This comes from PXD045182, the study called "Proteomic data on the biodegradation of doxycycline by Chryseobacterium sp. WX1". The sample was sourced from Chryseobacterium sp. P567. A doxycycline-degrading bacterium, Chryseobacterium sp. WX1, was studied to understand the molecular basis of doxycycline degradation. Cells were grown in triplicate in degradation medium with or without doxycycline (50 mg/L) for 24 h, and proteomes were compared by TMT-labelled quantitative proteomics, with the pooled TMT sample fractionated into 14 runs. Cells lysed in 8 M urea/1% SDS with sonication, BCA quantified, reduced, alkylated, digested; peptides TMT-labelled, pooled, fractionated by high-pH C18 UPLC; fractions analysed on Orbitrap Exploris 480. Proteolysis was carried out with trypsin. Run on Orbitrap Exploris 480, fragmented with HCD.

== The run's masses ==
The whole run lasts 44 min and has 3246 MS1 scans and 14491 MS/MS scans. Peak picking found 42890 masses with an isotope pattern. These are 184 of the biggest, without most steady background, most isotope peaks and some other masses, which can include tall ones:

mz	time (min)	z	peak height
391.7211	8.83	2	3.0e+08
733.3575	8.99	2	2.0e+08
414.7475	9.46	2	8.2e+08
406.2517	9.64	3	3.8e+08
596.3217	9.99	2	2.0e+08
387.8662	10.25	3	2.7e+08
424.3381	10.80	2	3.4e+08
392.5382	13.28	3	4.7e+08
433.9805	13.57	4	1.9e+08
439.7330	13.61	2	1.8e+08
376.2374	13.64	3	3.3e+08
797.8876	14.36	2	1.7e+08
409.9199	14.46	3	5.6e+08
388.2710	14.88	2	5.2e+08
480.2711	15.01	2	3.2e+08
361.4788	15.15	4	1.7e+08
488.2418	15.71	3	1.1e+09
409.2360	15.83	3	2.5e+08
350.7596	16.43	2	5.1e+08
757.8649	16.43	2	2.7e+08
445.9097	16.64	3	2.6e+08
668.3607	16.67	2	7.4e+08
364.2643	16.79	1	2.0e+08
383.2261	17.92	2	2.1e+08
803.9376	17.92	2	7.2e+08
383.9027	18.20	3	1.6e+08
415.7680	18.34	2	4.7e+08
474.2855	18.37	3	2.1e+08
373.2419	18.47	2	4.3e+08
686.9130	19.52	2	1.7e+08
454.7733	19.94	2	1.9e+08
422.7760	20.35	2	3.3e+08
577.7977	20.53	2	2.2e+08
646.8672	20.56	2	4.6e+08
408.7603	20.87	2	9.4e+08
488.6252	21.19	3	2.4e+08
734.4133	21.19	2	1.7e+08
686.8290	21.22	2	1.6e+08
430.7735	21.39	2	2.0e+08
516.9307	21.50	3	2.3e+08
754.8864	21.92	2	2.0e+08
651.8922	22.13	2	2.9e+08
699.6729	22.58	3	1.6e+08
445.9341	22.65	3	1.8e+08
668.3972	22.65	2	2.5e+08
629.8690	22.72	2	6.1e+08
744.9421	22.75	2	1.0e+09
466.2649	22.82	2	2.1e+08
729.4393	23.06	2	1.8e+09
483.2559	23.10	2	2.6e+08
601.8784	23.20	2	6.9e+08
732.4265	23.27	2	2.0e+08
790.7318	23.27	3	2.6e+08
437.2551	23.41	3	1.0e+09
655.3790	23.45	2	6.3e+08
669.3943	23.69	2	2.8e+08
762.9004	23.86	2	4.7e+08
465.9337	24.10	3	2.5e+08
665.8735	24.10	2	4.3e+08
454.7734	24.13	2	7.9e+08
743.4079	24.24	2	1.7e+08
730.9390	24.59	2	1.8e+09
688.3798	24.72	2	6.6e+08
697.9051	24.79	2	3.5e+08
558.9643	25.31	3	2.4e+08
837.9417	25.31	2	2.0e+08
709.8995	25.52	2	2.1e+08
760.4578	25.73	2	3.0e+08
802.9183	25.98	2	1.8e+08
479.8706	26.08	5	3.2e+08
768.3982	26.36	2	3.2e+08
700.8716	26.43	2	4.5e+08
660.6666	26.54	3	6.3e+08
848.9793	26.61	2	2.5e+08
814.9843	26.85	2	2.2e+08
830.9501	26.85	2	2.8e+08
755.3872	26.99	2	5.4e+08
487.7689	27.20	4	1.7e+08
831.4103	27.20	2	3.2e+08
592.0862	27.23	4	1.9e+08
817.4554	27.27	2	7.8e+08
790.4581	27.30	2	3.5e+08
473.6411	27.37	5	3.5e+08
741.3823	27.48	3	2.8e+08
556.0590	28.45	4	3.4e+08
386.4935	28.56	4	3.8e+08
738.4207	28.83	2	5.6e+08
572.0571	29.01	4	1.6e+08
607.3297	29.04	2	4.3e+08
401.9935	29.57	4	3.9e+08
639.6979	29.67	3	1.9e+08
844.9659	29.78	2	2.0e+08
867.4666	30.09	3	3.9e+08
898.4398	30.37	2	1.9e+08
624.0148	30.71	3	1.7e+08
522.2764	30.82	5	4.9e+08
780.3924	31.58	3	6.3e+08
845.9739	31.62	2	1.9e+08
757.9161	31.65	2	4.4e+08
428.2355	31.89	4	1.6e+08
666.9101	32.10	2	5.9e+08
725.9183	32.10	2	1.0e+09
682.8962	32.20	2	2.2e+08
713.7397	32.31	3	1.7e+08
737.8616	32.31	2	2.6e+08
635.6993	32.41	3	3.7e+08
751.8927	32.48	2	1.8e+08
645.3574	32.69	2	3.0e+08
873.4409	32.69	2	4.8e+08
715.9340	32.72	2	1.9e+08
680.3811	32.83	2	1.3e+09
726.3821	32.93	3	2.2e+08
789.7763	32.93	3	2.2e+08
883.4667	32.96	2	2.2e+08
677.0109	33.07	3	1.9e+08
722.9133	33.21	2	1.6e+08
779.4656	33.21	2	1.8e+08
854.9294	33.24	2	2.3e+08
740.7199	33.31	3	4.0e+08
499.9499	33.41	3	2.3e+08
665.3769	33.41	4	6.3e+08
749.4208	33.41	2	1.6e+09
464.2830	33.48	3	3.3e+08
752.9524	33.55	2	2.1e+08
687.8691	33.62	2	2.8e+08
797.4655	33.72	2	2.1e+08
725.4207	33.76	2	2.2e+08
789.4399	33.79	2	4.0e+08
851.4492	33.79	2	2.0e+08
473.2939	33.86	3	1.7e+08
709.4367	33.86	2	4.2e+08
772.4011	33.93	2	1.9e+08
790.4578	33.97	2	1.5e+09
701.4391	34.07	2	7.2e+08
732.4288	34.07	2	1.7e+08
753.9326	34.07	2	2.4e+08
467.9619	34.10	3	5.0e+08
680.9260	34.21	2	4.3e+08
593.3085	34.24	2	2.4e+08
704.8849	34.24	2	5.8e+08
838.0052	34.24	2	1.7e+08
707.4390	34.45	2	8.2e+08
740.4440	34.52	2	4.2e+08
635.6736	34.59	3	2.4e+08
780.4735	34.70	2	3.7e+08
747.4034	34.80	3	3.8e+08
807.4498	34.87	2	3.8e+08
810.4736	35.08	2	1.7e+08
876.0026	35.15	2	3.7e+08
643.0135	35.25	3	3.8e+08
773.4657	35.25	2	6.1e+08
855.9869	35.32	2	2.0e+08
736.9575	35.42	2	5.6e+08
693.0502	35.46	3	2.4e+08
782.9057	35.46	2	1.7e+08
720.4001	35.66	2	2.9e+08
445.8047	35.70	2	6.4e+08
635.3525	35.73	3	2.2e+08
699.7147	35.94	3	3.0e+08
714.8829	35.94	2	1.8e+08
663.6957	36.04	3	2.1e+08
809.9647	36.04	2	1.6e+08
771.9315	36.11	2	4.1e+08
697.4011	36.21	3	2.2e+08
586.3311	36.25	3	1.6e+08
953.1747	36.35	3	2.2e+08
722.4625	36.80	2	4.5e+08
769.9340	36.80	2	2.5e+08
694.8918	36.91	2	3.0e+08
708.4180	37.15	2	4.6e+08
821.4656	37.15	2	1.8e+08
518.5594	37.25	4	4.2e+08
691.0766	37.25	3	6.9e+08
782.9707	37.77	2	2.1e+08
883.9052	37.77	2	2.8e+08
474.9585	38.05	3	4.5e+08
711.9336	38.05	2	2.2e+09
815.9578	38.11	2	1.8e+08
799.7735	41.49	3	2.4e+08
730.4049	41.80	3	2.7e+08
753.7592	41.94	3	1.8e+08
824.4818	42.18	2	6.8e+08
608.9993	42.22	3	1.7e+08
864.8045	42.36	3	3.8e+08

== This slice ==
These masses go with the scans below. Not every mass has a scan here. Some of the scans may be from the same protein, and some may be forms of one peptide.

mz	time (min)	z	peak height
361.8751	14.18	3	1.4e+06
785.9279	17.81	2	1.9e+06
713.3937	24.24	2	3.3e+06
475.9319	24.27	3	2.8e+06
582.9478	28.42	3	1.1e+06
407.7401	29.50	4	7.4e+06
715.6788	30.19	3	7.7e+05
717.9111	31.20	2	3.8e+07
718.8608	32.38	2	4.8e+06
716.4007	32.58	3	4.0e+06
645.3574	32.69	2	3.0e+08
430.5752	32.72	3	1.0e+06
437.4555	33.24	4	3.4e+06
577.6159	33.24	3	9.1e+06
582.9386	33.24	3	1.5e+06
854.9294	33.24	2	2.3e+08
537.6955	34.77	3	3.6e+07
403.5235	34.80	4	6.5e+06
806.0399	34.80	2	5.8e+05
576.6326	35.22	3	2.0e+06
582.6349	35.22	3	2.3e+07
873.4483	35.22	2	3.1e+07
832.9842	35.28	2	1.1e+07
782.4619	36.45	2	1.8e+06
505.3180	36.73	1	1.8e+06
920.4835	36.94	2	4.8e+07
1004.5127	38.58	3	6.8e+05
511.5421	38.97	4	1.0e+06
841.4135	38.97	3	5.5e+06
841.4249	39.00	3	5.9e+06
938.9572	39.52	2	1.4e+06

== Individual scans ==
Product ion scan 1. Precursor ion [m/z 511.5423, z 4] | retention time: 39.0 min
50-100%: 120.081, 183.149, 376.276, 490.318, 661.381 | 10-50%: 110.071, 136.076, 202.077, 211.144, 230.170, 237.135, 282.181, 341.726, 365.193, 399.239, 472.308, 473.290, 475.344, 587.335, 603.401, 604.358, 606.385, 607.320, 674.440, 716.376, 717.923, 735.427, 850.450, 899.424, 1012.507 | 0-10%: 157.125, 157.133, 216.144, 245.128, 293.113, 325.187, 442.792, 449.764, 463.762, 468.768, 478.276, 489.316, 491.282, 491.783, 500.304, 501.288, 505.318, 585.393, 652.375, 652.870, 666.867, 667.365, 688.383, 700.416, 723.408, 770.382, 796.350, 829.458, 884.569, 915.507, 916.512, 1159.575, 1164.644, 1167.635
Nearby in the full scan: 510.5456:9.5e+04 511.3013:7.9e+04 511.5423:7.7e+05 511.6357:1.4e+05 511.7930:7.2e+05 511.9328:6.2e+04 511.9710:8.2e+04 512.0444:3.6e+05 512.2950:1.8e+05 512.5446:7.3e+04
Best match: VHQIEYEIFPIAINK[+229.1629] 95%
Protein: Phosphoribosylglycinamide formyltransferase (purN, A0A411DLZ7, Chryseobacterium indologenes)
What each peak is:
110.07 H immonium
120.08 F immonium
136.08 Y immonium
230.17 tag ion
237.14 b2
282.18 int. PIA
365.19 b3
376.28 y1
442.79 y6^2
472.31 y2-H2O
473.29 y2-NH3
478.28 b4
490.32 y2
585.39 y3-H2O
603.40 y3
607.32 b5
674.44 y4
770.38 b6
884.57 y6
899.42 b7
1012.51 b8
1159.58 b9

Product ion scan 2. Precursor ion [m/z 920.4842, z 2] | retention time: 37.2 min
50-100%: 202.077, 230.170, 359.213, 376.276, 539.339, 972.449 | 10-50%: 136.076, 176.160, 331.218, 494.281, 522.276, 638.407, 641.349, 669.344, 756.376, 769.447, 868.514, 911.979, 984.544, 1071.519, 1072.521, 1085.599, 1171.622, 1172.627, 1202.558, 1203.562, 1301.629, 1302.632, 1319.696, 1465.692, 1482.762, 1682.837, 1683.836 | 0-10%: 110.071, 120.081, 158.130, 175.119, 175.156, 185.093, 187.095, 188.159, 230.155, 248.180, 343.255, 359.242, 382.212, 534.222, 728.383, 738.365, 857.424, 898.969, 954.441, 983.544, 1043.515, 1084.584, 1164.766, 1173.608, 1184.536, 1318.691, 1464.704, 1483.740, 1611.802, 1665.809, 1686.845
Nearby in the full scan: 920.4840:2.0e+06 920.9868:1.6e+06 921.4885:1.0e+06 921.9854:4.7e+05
Best match: [+229.1629]-EYFSTDVMVYK[+229.1629] 99%
Protein: Small ribosomal subunit protein uS9 (rpsI, A0A1Z3W564, Chryseobacterium indologenes)
What each peak is:
120.08 F immonium
136.08 Y immonium
230.17 tag ion
331.22 a1
359.21 b1
376.28 y1
494.28 a2
522.28 b2
539.34 y2
638.41 y3
641.35 a3
669.34 b3
728.38 a4
738.37 b4-H2O
756.38 b4
769.45 y4
857.42 b5
868.51 y5
911.98 p-NH3^2
954.44 b6-H2O
972.45 b6
983.54 y6
1071.52 b7
1072.52 b7 M+1
1084.58 y7
1171.62 y8
1202.56 b8
1301.63 b9
1318.69 y9
1464.70 b10

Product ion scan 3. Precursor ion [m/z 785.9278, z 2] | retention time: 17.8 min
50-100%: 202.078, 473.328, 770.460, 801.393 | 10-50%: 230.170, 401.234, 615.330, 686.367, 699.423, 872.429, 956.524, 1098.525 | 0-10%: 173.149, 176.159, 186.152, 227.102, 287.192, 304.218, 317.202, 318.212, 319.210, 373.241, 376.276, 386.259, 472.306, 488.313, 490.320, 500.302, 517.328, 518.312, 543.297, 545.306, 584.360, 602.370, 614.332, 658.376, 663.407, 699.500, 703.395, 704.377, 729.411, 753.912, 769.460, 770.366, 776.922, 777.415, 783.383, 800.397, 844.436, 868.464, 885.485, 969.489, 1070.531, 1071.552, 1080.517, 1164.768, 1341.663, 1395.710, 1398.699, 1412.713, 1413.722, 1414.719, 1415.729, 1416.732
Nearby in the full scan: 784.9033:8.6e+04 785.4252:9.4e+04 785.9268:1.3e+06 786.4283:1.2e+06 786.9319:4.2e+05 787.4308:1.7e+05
Best match: [+229.1629]-GNVDAN[+0.9840]APEPK[+229.1629] 99%
Protein: a variant or close relative of DUF1573 domain-containing protein (EG352_10545, A0A1Z3W436, Chryseobacterium indologenes)
What each peak is:
227.10 int. PE
230.17 tag ion
287.19 b1
373.24 a2
376.28 y1
401.23 b2
472.31 a3
473.33 y2
500.30 b3
584.36 y3-H2O
602.37 y3
615.33 b4
658.38 a5
686.37 b5
699.42 y4
770.46 y5
776.92 p-H2O^2
777.42 p-NH3^2
783.38 b6-H2O
801.39 b6
844.44 a7
868.46 y6-NH3
872.43 b7
885.49 y6
956.52 y7
969.49 b8
1070.53 a9
1071.55 y8
1080.52 b9-H2O
1098.53 b9

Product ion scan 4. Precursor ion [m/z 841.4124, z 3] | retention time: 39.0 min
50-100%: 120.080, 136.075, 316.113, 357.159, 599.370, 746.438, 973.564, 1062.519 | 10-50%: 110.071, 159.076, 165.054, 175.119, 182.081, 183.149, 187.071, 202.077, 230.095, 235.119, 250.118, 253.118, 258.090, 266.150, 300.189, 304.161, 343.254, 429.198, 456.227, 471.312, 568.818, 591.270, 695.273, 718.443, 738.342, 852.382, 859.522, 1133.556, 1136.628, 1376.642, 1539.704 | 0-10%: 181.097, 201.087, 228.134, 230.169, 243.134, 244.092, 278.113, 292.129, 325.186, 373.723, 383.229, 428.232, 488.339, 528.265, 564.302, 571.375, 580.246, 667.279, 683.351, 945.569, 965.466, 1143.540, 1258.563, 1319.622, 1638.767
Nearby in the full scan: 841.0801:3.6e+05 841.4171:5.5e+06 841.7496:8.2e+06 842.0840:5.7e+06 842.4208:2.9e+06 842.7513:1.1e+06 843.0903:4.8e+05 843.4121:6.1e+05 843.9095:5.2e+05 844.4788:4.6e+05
Best match: [+229.1629]-LQQFLNYQDGQEQHPTLAY 90%
Protein: 3,4-dihydroxy-2-butanone 4-phosphate synthase (ribB, A0A411DK72, Chryseobacterium indologenes)
What each peak is:
110.07 H immonium
120.08 F immonium
136.08 Y immonium
182.08 y1
228.13 int. LN
230.17 tag ion
235.12 int. HP
244.09 int. QD
250.12 int. NY-CO
253.12 y2
278.11 int. NY
292.13 int. YQ
343.25 b1
383.23 int. PTLA
471.31 b2
564.30 y5
571.38 a3
599.37 b3
683.35 y6-H2O
718.44 a4
746.44 b4
859.52 b5
945.57 a6
973.56 b6
1136.63 b7
1143.54 y10
1258.56 y11

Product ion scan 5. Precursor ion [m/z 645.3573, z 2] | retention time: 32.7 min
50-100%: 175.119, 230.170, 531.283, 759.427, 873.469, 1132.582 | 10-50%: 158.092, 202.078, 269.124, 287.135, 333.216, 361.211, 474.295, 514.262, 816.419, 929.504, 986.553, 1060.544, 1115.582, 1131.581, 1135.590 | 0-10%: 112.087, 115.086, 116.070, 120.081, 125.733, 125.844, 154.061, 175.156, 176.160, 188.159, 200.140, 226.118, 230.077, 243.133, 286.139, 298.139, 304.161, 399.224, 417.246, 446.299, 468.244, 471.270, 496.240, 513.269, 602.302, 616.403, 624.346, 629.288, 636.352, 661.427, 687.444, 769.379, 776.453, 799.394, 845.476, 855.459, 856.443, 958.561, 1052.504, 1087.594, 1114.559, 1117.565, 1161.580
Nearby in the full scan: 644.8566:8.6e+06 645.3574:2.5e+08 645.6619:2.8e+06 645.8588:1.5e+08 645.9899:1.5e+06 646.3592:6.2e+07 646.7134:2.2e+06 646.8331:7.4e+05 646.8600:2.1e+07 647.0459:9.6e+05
Best match: [+229.1629]-MLGLDNIER 99%
Protein: Small ribosomal subunit protein uS5 (rpsE, A0A1Z3W7G6, Chryseobacterium indologenes)
What each peak is:
112.09 R-NH3 immonium
158.09 y1-NH3
175.12 y1
230.08 int. DN
230.17 tag ion
243.13 int. IE
286.14 int. GLD
287.14 y2-NH3
304.16 y2
333.22 a1
361.21 b1
399.22 int. LGLD
417.25 y3
446.30 a2
474.30 b2
514.26 y4-NH3
531.28 y4
629.29 y5-NH3
636.35 p-H2O^2
759.43 b5
799.39 y7-NH3
816.42 y7
845.48 a6
855.46 b6-H2O
856.44 b6-NH3
873.47 b6
929.50 y8
958.56 a7
986.55 b7

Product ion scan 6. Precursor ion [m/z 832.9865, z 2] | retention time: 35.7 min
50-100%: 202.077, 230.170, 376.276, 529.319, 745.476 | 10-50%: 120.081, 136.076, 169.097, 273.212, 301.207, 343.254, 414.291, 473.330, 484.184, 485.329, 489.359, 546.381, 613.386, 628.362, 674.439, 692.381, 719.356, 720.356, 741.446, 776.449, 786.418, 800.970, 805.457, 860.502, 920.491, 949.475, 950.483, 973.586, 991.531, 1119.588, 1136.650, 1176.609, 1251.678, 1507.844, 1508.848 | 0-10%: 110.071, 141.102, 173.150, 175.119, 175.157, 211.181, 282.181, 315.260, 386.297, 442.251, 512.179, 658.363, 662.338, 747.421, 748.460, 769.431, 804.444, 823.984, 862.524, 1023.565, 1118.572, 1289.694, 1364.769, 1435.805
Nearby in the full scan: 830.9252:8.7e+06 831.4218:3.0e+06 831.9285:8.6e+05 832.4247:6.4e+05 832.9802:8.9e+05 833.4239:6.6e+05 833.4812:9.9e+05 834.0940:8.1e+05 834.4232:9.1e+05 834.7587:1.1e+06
Best match: [+229.1629]-ALDYLN[+0.9840]AQGLK[+229.1629] 99%
Protein: Rhodanese-like domain-containing protein (EU348_16500, A0A411DQU1, Chryseobacterium indologenes)
What each peak is:
136.08 Y immonium
230.17 tag ion
273.21 a1
301.21 b1
376.28 y1
386.30 a2
414.29 b2
489.36 y2
529.32 b3
546.38 y3
674.44 y4
692.38 b4
745.48 y5
823.98 p-H2O^2
860.50 y6
920.49 b6
973.59 y7
991.53 b7
1119.59 b8
1136.65 y8
1176.61 b9
1251.68 y9
1289.69 b10
1364.77 y10

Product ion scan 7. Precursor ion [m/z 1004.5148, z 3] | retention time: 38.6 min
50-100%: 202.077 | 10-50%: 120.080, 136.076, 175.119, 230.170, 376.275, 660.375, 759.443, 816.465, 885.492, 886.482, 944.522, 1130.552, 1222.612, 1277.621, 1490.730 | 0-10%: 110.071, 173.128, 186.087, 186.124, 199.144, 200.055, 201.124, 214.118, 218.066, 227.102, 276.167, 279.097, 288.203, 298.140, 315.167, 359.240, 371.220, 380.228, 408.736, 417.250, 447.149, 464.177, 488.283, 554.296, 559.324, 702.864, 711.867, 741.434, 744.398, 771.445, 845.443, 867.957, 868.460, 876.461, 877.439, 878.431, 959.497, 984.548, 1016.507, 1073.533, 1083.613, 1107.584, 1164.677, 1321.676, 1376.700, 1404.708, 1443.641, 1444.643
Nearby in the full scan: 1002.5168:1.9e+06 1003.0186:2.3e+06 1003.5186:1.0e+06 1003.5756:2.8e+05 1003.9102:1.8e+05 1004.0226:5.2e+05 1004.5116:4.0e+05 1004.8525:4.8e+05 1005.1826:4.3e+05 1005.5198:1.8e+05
Best match: [+229.1629]-LSETVGQYDVTVNVFGGGNTGQAEAIR 99%
Protein: Small ribosomal subunit protein uS9 (rpsI, A0A1Z3W564, Chryseobacterium indologenes)
What each peak is:
120.08 F immonium
136.08 Y immonium
173.13 int. TV-CO
175.12 y1
186.09 int. GQ
186.12 int. VN-CO
201.12 int. TV
214.12 int. VN
230.17 tag ion
279.10 int. YD
288.20 y2
315.17 int. TVN
359.24 y3
464.18 int. GQYD
488.28 y4
559.32 b3
660.38 b4
741.43 b5-H2O
744.40 y7
759.44 b5
816.47 b6
845.44 y8
944.52 b7
1016.51 y10
1073.53 y11
1107.58 b8
1130.55 y12
1222.61 b9
1277.62 y13
1321.68 b10
1376.70 y14
1404.71 b11-H2O
1490.73 y15

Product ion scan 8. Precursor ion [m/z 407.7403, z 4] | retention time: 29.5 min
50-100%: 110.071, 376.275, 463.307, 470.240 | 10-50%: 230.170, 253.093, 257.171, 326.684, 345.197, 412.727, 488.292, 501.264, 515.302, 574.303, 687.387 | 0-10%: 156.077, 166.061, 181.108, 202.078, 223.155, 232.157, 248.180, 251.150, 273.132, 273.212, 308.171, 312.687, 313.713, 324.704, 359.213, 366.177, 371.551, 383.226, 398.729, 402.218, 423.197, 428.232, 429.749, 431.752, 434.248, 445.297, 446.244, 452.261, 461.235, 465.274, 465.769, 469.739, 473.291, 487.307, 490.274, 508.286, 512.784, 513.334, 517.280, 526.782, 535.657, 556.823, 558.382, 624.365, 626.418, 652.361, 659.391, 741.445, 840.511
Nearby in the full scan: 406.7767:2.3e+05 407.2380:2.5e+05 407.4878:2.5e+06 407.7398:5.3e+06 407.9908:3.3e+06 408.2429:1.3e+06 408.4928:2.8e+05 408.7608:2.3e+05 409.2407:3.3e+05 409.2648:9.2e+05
Best match: [+229.1629]-ESAGIHDILSK[+229.1629] 99%
Protein: Small ribosomal subunit protein uS5 (rpsE, A0A1Z3W7G6, Chryseobacterium indologenes)
What each peak is:
110.07 H immonium
223.16 y2-H2O^2
230.17 tag ion
232.16 y2^2
251.15 int. IH
253.09 int. HD
308.17 int. GIH
359.21 b1
366.18 int. IHD
376.28 y1
412.73 b6^2
423.20 int. GIHD
428.23 b2-H2O
445.30 y2-H2O
446.24 b2
461.24 b7-H2O^2
463.31 y2
470.24 b7^2
517.28 b3
526.78 b8^2
558.38 y3-H2O
574.30 b4
659.39 a5
687.39 b5

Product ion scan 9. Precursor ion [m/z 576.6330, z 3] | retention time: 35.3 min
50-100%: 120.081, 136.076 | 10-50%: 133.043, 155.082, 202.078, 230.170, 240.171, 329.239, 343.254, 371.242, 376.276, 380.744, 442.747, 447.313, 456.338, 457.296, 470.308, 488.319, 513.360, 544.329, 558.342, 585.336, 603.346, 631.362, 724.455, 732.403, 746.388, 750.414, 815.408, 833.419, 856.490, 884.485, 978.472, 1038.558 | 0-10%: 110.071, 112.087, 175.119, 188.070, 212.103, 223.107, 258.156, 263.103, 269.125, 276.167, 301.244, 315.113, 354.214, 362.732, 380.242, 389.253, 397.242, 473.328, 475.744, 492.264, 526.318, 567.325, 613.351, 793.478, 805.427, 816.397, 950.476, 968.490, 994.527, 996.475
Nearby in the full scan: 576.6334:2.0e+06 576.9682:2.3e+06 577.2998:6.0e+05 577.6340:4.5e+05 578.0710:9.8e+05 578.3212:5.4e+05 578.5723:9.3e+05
Best match: no confident match

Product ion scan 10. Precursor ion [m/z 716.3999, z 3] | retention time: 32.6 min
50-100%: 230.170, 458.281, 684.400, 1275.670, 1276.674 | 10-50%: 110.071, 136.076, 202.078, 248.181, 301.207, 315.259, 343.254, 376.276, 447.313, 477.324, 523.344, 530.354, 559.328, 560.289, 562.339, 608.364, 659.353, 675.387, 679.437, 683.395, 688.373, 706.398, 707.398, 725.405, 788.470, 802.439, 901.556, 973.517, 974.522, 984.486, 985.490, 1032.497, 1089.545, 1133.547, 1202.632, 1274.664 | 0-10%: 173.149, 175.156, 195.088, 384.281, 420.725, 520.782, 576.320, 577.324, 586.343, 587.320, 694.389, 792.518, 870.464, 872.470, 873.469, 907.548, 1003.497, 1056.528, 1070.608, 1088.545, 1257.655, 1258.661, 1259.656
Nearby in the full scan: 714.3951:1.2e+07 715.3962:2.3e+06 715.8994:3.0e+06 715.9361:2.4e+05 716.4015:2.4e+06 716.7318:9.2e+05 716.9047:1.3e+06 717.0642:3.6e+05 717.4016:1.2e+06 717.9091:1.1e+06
Best match: [+229.1629]-STTGVILLTN[+0.9840]DGHMTK[+229.1629] 95%
Protein: Pseudouridine synthase (EU348_10845, A0A411DU56, Chryseobacterium indologenes)
What each peak is:
110.07 H immonium
230.17 tag ion
376.28 y1
477.32 y2
576.32 b4
608.36 y3
675.39 b5
788.47 b6
802.44 y5
901.56 b7
1032.50 y7
1133.55 y8

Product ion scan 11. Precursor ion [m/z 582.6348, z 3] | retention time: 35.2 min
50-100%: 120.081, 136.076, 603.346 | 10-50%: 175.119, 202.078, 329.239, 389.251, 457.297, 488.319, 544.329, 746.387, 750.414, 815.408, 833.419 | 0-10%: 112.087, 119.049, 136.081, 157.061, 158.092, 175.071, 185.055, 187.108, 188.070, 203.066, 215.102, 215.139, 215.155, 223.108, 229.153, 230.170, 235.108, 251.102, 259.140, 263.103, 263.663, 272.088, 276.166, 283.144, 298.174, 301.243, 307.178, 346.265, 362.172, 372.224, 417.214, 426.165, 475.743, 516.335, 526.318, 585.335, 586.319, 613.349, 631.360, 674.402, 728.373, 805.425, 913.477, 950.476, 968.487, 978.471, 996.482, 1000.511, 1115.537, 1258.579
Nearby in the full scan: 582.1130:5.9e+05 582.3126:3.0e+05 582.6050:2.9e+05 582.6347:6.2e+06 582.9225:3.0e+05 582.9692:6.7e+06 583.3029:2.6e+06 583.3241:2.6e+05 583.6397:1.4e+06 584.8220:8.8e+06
Best match: [+229.1629]-VQSSDSYFDVLTR 99%
Protein: 3,4-dihydroxy-2-butanone 4-phosphate synthase (ribB, A0A411DK72, Chryseobacterium indologenes)
What each peak is:
112.09 R-NH3 immonium
120.08 F immonium
136.08 Y immonium
157.06 int. SS-H2O
158.09 y1-NH3
175.07 int. SS
175.12 y1
185.06 int. SD-H2O
187.11 int. DV-CO
203.07 int. SD
215.10 int. DV
215.14 int. LT
223.11 int. SY-CO
230.17 tag ion
235.11 int. FD-CO
251.10 int. SY
259.14 y2-NH3
263.10 int. FD
276.17 y2
301.24 a1
329.24 b1
362.17 int. FDV
372.22 y3-NH3
389.25 y3
426.17 int. YFD
457.30 b2
488.32 y4
516.34 a3
526.32 b3-H2O
544.33 b3
585.34 y5-H2O
586.32 y5-NH3
603.35 y5
613.35 b4-H2O
631.36 b4
728.37 b5-H2O
746.39 b5
750.41 y6
805.43 a6
815.41 b6-H2O
833.42 b6
913.48 y7
968.49 a7
978.47 b7-H2O
996.48 b7
1000.51 y8
1115.54 y9
1258.58 b9

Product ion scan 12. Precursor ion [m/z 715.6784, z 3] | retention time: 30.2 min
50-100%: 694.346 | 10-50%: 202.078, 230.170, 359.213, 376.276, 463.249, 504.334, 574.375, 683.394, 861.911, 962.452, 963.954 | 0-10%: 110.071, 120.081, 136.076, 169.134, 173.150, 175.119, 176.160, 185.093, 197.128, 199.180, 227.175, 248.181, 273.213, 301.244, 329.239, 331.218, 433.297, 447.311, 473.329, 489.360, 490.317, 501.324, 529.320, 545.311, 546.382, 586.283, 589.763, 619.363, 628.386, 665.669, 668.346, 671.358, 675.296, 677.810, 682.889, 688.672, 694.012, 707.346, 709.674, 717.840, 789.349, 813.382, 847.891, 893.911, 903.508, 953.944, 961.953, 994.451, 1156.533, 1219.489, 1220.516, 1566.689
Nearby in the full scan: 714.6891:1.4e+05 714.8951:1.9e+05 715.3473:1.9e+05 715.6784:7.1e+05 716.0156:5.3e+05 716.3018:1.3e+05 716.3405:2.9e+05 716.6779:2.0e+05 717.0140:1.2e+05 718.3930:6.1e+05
Best match: [+229.1629]-EPM[+15.9949]ELEMDGNIDGAK[+229.1629], carrying a sodium ion in place of a proton (+21.982 Da) at an undetermined site 85%; or [+229.1629]-EPMELEM[+15.9949]DGNIDGAK[+229.1629] plus a sodium ion in place of a proton (+21.982 Da), site not determined 5%
Protein: Rhodanese-like domain-containing protein (EU348_16500, A0A411DQU1, Chryseobacterium indologenes)
What each peak is under the best match:
230.17 tag ion
331.22 a1
359.21 b1
376.28 y1
447.31 y2
504.33 y3
586.28 y9^2
619.36 y4
668.35 b4-CH4SO
694.35 p-CH4SO^3
707.35 y11^2
709.67 p-H2O^3
861.91 y14-CH4SO^2
893.91 y14^2
903.51 y7

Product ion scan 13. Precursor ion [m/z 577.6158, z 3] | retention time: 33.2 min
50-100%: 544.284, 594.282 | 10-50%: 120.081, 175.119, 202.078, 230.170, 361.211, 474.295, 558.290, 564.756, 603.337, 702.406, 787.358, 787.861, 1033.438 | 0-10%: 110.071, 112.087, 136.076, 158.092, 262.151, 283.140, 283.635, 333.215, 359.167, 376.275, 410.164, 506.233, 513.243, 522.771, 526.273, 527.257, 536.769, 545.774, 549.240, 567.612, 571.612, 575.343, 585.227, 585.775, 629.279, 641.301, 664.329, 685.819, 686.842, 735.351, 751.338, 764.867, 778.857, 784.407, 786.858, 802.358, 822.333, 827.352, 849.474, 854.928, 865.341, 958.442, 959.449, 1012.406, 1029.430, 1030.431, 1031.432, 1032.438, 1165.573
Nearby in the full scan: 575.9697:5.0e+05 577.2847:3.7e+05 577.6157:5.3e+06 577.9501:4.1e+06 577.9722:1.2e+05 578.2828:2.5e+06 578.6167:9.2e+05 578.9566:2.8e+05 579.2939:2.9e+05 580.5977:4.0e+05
Best match: [+229.1629]-MIEVFSNDPANSR and a sodium ion in place of a proton (+21.982 Da), position not fixed by the fragments 90%
Protein: DUF1573 domain-containing protein (EG352_10545, A0A1Z3W436, Chryseobacterium indologenes)
What each peak is:
112.09 R-NH3 immonium
120.08 F immonium
158.09 y1-NH3
175.12 y1
230.17 tag ion
262.15 y2
283.14 int. PAN
333.22 a1
359.17 y3-NH3
361.21 b1
474.30 b2
526.27 y5-H2O
527.26 y5-NH3
544.28 y5
564.76 y10^2
571.61 p-H2O^3
575.34 a3
603.34 b3
629.28 y11^2
685.82 y12^2
702.41 b4
849.47 b5
865.34 y8-NH3
1012.41 y9-NH3
1029.43 y9

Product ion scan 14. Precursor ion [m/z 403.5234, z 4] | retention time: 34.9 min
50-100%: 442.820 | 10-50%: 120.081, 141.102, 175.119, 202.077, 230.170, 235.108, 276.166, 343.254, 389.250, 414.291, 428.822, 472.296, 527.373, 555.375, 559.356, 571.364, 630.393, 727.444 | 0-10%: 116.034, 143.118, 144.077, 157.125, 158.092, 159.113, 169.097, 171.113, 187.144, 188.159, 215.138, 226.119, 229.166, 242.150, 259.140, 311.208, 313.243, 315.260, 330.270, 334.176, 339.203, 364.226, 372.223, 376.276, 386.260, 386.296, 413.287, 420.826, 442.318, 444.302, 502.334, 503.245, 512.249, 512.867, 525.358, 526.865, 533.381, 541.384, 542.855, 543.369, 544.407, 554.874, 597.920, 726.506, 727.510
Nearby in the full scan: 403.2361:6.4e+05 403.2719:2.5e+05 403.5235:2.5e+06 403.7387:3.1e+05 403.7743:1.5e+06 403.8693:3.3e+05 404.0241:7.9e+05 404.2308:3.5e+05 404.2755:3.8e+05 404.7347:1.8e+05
Best match: [+229.1629]-LALK[+229.1629]PAGLLTR 99%
Protein: Small ribosomal subunit protein uS9 (rpsI, A0A1Z3W564, Chryseobacterium indologenes)
What each peak is:
141.10 int. PA-CO
143.12 int. GL-CO
158.09 y1-NH3
169.10 int. PA
171.11 int. GL
175.12 y1
187.14 int. LT-CO
215.14 int. LT
226.12 int. PAG
230.17 tag ion
242.15 int. AGL
259.14 y2-NH3
276.17 y2
315.26 a1
339.20 int. PAGL
343.25 b1
364.23 y7^2
372.22 y3-NH3
386.30 a2
389.25 y3
414.29 b2
442.82 b4^2
502.33 y4
526.87 b6^2
527.37 b3
542.86 y8^2
555.38 b7^2
559.36 y5
630.39 y6
727.44 y7

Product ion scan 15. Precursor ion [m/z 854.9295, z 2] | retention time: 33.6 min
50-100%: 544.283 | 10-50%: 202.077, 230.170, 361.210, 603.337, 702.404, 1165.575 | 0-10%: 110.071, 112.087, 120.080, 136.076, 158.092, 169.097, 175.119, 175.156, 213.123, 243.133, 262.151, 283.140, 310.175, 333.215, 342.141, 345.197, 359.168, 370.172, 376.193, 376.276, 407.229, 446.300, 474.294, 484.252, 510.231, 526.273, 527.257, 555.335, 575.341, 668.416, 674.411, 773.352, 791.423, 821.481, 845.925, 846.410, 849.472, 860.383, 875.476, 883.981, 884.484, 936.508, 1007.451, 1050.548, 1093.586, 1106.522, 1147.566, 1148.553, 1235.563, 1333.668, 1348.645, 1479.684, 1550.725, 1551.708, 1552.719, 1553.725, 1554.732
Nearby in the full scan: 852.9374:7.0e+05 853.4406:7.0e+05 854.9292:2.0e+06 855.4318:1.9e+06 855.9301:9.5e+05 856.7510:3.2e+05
Relative to scan 13, the neutral mass is about 21.98 Da lighter. The peaks in common include scan 13's b1, b2, b3, b4, b5, y1, y2 and y5. Shifted by that mass: scan 13's y9 to 1007.45.
Best match: [+229.1629]-MIEVFSNDPANSR 99%
Protein: DUF1573 domain-containing protein (EG352_10545, A0A1Z3W436, Chryseobacterium indologenes)
What each peak is:
112.09 R-NH3 immonium
120.08 F immonium
158.09 y1-NH3
169.10 int. PA
175.12 y1
230.17 tag ion
243.13 int. IE
262.15 y2
283.14 int. PAN
333.22 a1
359.17 y3-NH3
361.21 b1
370.17 int. PANS
376.19 y3
446.30 a2
474.29 b2
526.27 y5-H2O
527.26 y5-NH3
544.28 y5
575.34 a3
603.34 b3
674.41 a4
702.40 b4
773.35 y7
821.48 a5
845.93 p-H2O^2
846.41 p-NH3^2
849.47 b5
860.38 y8
936.51 b6
1007.45 y9
1050.55 b7
1106.52 y10
1147.57 b8-H2O
1148.55 b8-NH3
1165.58 b8
1235.56 y11
1333.67 b10
1348.65 y12

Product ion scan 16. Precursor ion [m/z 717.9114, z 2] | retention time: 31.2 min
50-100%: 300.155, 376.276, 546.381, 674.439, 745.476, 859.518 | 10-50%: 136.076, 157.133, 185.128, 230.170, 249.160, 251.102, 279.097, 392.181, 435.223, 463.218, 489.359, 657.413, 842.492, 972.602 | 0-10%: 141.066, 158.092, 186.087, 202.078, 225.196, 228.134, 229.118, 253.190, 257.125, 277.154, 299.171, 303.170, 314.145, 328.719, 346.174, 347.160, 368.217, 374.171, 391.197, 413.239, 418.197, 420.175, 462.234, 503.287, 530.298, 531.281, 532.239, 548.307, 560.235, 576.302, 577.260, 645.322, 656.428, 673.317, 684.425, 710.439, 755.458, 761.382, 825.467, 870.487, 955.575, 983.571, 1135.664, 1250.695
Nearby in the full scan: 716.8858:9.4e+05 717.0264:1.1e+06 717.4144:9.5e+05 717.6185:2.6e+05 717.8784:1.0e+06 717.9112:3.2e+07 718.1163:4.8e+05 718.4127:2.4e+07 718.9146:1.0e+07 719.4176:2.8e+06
Against scan 6, the neutral mass is about 230.15 Da lighter. The peaks in common include that scan's y1, y2, y3, y4 and y5. Shifted by that mass: scan 6's b7 to 761.38.
Best match: ALDYLNAQGLK[+229.1629] 99%
Protein: Rhodanese-like domain-containing protein (EU348_16500, A0A411DQU1, Chryseobacterium indologenes)
What each peak is:
136.08 Y immonium
157.13 a2
158.09 int. NA-CO
185.13 b2
186.09 int. NA
228.13 int. LN
229.12 int. LD
230.17 tag ion
249.16 int. YL-CO
251.10 int. DY-CO
257.13 int. AQG
277.15 int. YL
279.10 int. DY
299.17 int. LNA
300.16 b3
314.15 int. NAQ
376.28 y1
391.20 int. YLN
392.18 int. LDY
435.22 a4
462.23 int. YLNA
463.22 b4
489.36 y2
546.38 y3
548.31 a5
576.30 b5
656.43 y4-H2O
657.41 y4-NH3
673.32 b6-NH3
674.44 y4
745.48 y5
761.38 b7
842.49 y6-NH3
859.52 y6
955.58 y7-NH3
972.60 y7
1135.66 y8
1250.70 y9

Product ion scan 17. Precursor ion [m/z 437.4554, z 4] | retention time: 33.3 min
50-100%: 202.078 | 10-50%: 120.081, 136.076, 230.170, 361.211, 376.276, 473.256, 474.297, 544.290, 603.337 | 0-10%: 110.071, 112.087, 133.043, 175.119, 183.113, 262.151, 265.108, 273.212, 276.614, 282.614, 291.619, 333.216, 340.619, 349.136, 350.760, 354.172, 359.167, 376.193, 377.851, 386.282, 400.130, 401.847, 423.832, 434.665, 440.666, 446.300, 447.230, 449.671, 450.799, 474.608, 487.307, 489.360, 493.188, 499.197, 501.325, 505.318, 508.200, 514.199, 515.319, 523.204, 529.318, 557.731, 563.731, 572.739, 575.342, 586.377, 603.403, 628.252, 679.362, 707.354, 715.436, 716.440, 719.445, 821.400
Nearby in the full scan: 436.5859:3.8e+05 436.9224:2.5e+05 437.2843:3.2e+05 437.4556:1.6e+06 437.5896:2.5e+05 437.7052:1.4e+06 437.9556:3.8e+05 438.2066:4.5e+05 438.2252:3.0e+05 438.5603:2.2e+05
Compared with scan 15, the neutral mass is about 37.95 Da heavier. The peaks in common include that scan's b1, b2, b3, y1, y2, y3 and y5.
Best match: [+229.1629]-MIEVFSNDPANSR, carrying a calcium ion in place of two protons (+37.947 Da) at an undetermined site 90%
Protein: DUF1573 domain-containing protein (EG352_10545, A0A1Z3W436, Chryseobacterium indologenes)
What each peak is:
112.09 R-NH3 immonium
120.08 F immonium
175.12 y1
230.17 tag ion
262.15 y2
333.22 a1
340.62 y6-NH3^2
349.14 y6^2
359.17 y3-NH3
361.21 b1
376.19 y3
440.67 y8-H2O^2
446.30 a2
447.23 y4
449.67 y8^2
474.30 b2
514.20 y9-H2O^2
523.20 y9^2
544.29 y5
563.73 y10-H2O^2
572.74 y10^2
575.34 a3
603.34 b3
628.25 y11-H2O^2

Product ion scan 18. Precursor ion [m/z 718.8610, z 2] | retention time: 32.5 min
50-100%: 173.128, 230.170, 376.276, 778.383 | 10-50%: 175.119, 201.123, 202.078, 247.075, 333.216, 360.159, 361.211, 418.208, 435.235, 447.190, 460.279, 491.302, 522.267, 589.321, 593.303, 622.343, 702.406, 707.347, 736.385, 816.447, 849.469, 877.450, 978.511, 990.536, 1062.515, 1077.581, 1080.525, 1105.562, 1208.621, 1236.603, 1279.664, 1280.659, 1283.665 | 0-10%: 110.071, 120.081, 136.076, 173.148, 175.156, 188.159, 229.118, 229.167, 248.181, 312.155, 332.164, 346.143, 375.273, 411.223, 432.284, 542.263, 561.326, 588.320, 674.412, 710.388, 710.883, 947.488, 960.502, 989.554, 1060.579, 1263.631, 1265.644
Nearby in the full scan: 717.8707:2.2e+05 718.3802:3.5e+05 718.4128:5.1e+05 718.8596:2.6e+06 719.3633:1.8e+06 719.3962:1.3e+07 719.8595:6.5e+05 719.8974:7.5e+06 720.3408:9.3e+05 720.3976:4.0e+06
Best match: TVMDLVANASPYR 99%
Protein: Pseudouridine synthase (EU348_10845, A0A411DU56, Chryseobacterium indologenes)
What each peak is:
136.08 Y immonium
173.13 a2
175.12 y1
201.12 b2
332.16 b3
346.14 int. VMD
360.16 int. MDL
418.21 y3-NH3
435.24 y3
447.19 b4
522.27 y4
542.26 b5-H2O
593.30 y5
707.35 y6
778.38 y7
877.45 y8
990.54 y9
1105.56 y10
1236.60 y11

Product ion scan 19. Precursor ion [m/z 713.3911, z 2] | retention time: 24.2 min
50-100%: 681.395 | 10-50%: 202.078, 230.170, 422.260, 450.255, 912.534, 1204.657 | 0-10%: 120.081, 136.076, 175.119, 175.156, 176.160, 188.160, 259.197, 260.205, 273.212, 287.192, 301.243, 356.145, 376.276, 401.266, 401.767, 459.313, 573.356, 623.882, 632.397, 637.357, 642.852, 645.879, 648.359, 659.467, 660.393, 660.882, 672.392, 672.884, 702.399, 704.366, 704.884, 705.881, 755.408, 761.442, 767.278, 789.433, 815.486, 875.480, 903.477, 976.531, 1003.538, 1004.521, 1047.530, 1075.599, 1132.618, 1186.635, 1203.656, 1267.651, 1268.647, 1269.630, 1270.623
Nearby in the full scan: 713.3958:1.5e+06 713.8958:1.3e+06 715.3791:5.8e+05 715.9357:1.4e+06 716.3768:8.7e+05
Best match: [+229.1629]-GYPLENM[+15.9949]K[+229.1629] 99%
Protein: Elongation factor G (fusA, A0A411DPR5, Chryseobacterium indologenes)
What each peak is:
136.08 Y immonium
230.17 tag ion
259.20 a1
287.19 b1
376.28 y1
422.26 a2
450.26 b2
459.31 y2-CH4SO
573.36 y3-CH4SO
632.40 a4
637.36 y3
660.39 b4
681.40 p-CH4SO^2
702.40 y4-CH4SO
704.88 p-NH3^2
761.44 a5
789.43 b5
815.49 y5-CH4SO
875.48 a6
903.48 b6
912.53 y6-CH4SO
976.53 y6
1075.60 y7-CH4SO

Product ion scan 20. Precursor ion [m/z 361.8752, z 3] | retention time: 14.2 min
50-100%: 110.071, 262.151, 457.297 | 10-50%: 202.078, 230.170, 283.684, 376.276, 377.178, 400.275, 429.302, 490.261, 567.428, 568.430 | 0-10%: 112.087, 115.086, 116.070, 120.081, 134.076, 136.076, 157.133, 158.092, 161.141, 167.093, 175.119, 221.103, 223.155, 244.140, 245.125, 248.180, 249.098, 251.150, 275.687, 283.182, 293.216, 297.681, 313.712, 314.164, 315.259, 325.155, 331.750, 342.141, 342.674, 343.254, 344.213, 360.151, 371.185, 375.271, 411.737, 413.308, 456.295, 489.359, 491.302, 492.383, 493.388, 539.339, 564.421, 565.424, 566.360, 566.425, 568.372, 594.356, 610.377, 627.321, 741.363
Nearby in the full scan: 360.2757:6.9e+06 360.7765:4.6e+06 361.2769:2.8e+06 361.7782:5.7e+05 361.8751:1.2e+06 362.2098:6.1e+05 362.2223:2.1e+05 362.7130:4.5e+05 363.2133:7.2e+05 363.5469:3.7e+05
Best match: [+229.1629]-IGGHLDSR 99%
Protein: M20/M25/M40 family metallo-hydrolase (EU348_21325, A0A411DT75, Chryseobacterium indologenes)
What each peak is:
110.07 H immonium
112.09 R-NH3 immonium
158.09 y1-NH3
175.12 y1
223.16 int. HL-CO
230.17 tag ion
244.14 y2-H2O
245.13 y2-NH3
251.15 int. HL
262.15 y2
297.68 b4^2
314.16 y5^2
315.26 a1
342.67 y6^2
343.25 b1
360.15 y3-NH3
371.19 y7^2
377.18 y3
400.28 b2
411.74 b6^2
429.30 a3
457.30 b3
490.26 y4
566.36 a4
594.36 b4
627.32 y5
741.36 y7

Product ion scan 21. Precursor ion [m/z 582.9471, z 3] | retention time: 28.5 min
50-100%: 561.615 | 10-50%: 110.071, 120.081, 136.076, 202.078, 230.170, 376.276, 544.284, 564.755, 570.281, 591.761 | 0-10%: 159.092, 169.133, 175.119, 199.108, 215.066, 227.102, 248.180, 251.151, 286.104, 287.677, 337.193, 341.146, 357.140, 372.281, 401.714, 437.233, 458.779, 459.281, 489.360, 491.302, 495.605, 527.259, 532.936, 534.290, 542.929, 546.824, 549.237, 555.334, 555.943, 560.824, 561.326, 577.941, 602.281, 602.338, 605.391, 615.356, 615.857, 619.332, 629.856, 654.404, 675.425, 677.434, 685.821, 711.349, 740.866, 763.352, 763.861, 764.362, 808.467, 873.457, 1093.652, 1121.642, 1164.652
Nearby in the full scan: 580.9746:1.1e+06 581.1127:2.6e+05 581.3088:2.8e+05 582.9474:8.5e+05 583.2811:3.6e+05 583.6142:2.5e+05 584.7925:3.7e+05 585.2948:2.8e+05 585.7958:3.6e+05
Best match: unassigned

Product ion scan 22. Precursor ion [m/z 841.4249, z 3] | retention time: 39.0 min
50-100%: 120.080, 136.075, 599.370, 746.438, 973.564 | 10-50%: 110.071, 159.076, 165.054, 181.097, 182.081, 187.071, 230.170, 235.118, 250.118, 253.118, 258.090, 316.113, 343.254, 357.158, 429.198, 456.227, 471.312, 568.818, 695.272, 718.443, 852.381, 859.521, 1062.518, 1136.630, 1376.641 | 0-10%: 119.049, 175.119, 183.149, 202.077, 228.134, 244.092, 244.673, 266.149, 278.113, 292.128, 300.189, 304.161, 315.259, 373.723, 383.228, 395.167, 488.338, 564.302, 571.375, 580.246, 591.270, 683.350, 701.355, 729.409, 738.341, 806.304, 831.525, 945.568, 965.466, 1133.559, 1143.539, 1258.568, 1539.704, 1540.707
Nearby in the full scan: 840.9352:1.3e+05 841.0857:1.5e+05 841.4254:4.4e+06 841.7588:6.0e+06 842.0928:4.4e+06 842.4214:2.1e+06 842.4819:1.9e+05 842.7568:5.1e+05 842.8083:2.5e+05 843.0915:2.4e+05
The same precursor as scan 4 and at about the same time. Shared peaks include that scan's b5, b6, b7, y1, y2, y5, y10 and y11.
Best match: [+229.1629]-LQQFLNYQDGQEQHPTLAY 99%
Protein: 3,4-dihydroxy-2-butanone 4-phosphate synthase (ribB, A0A411DK72, Chryseobacterium indologenes)
What each peak is:
110.07 H immonium
120.08 F immonium
136.08 Y immonium
182.08 y1
228.13 int. LN
230.17 tag ion
235.12 int. HP
244.09 int. QD
250.12 int. NY-CO
253.12 y2
278.11 int. NY
292.13 int. YQ
315.26 a1
343.25 b1
383.23 int. PTLA
395.17 int. EQH
471.31 b2
564.30 y5
571.38 a3
599.37 b3
683.35 y6-H2O
701.36 y6
718.44 a4
729.41 b4-NH3
746.44 b4
831.53 a5
859.52 b5
945.57 a6
973.56 b6
1136.63 b7
1143.54 y10
1258.57 y11

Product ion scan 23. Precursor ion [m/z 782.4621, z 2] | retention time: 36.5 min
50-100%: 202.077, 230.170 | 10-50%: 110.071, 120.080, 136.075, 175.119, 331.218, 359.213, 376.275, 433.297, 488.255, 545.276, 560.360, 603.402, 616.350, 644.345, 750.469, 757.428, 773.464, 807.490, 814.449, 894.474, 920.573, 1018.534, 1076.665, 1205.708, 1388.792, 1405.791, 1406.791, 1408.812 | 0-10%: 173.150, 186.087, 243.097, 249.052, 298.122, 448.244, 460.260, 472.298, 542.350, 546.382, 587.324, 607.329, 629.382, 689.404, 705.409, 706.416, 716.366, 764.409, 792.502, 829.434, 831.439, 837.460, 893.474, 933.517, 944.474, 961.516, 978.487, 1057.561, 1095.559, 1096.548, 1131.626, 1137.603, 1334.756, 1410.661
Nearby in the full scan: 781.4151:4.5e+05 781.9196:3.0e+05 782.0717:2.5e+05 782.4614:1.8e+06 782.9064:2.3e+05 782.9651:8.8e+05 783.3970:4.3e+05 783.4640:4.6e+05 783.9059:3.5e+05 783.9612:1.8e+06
Best match: [+229.1629]-EEGVIGFGLGK[+229.1629] 99%
Protein: Small ribosomal subunit protein uS5 (rpsE, A0A1Z3W7G6, Chryseobacterium indologenes)
What each peak is:
120.08 F immonium
230.17 tag ion
331.22 a1
359.21 b1
376.28 y1
433.30 y2
460.26 a2
488.26 b2
545.28 b3
546.38 y3
603.40 y4
616.35 a4
644.35 b4
750.47 y5
757.43 b5
807.49 y6
814.45 b6
920.57 y7
933.52 a7
961.52 b7
1018.53 b8
1076.67 y9
1131.63 b9
1205.71 y10

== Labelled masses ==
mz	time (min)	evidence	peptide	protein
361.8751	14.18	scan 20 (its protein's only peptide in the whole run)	[+229.1629]-IGGHLDSR	M20/M25/M40 family metallo-hydrolase (A0A411DT75) (rests on one peptide)
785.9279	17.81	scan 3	[+229.1629]-GNVDAN[+0.9840]APEPK[+229.1629]	a variant or close relative of DUF1573 domain-containing protein (A0A1Z3W436)
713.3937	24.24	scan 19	[+229.1629]-GYPLENM[+15.9949]K[+229.1629]	fusA
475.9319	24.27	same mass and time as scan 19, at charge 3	[+229.1629]-GYPLENM[+15.9949]K[+229.1629]	fusA
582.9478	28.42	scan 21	unlabelled	-
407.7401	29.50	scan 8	[+229.1629]-ESAGIHDILSK[+229.1629]	rpsE
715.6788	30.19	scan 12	[+229.1629]-EPM[+15.9949]ELEMDGNIDGAK[+229.1629] + a sodium ion in place of a proton (+21.982 Da) (site open) (site uncertain)	Rhodanese-like domain-containing protein (A0A411DQU1)
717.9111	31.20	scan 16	ALDYLNAQGLK[+229.1629]	Rhodanese-like domain-containing protein (A0A411DQU1)
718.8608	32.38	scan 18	TVMDLVANASPYR	Pseudouridine synthase (A0A411DU56)
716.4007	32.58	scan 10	[+229.1629]-STTGVILLTN[+0.9840]DGHMTK[+229.1629]	Pseudouridine synthase (A0A411DU56)
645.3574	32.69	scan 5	[+229.1629]-MLGLDNIER	rpsE
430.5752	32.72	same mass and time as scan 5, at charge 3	[+229.1629]-MLGLDNIER	rpsE
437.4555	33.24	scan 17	[+229.1629]-MIEVFSNDPANSR plus a calcium ion in place of two protons (+37.947 Da), site not determined	DUF1573 domain-containing protein (A0A1Z3W436)
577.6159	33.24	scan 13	[+229.1629]-MIEVFSNDPANSR, carrying a sodium ion in place of a proton (+21.982 Da) at an undetermined site	DUF1573 domain-containing protein (A0A1Z3W436)
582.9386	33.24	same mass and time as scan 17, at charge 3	[+229.1629]-MIEVFSNDPANSR, carrying a calcium ion in place of two protons (+37.947 Da) at an undetermined site	DUF1573 domain-containing protein (A0A1Z3W436)
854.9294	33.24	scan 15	[+229.1629]-MIEVFSNDPANSR	DUF1573 domain-containing protein (A0A1Z3W436)
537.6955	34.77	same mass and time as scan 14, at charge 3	[+229.1629]-LALK[+229.1629]PAGLLTR	rpsI
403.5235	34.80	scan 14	[+229.1629]-LALK[+229.1629]PAGLLTR	rpsI
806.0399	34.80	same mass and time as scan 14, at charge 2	[+229.1629]-LALK[+229.1629]PAGLLTR	rpsI
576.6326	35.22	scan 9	unlabelled	-
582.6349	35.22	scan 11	[+229.1629]-VQSSDSYFDVLTR	ribB
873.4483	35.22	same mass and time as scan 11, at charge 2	[+229.1629]-VQSSDSYFDVLTR	ribB
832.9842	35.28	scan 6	[+229.1629]-ALDYLN[+0.9840]AQGLK[+229.1629]	Rhodanese-like domain-containing protein (A0A411DQU1)
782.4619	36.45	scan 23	[+229.1629]-EEGVIGFGLGK[+229.1629]	rpsE
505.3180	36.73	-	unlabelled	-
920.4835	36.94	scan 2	[+229.1629]-EYFSTDVMVYK[+229.1629]	rpsI
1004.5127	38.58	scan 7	[+229.1629]-LSETVGQYDVTVNVFGGGNTGQAEAIR	rpsI
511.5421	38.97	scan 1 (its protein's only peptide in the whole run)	VHQIEYEIFPIAINK[+229.1629]	purN (rests on one peptide)
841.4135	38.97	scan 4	[+229.1629]-LQQFLNYQDGQEQHPTLAY	ribB
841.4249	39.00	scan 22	[+229.1629]-LQQFLNYQDGQEQHPTLAY	ribB
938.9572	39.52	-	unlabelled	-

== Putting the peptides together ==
- Scans 2, 7 and 14: 3 peptides of Small ribosomal subunit protein uS9 (rpsI, A0A1Z3W564, Chryseobacterium indologenes). These scans cover residues 35-45, 52-78 and 94-104 of its 128 residues.
- Scans 3, 13, 15 and 17: 2 peptides of DUF1573 domain-containing protein (EG352_10545, A0A1Z3W436, Chryseobacterium indologenes) or of its close relatives.
- Scans 4, 11 and 22: 2 peptides of 3,4-dihydroxy-2-butanone 4-phosphate synthase (ribB, A0A411DK72, Chryseobacterium indologenes). These scans cover residues 257-269 and 309-327 of its 373 residues.
- Scans 5, 8 and 23: 3 peptides of Small ribosomal subunit protein uS5 (rpsE, A0A1Z3W7G6, Chryseobacterium indologenes). These scans cover residues 1-9, 48-58 and 122-132 of its 173 residues.
- Scans 6, 12 and 16: 2 peptides of Rhodanese-like domain-containing protein (EU348_16500, A0A411DQU1, Chryseobacterium indologenes). These scans cover residues 19-33 and 67-77 of its 99 residues.
- Scans 10 and 18: 2 peptides of Pseudouridine synthase (EU348_10845, A0A411DU56, Chryseobacterium indologenes). These scans cover residues 153-165 and 175-190 of its 304 residues.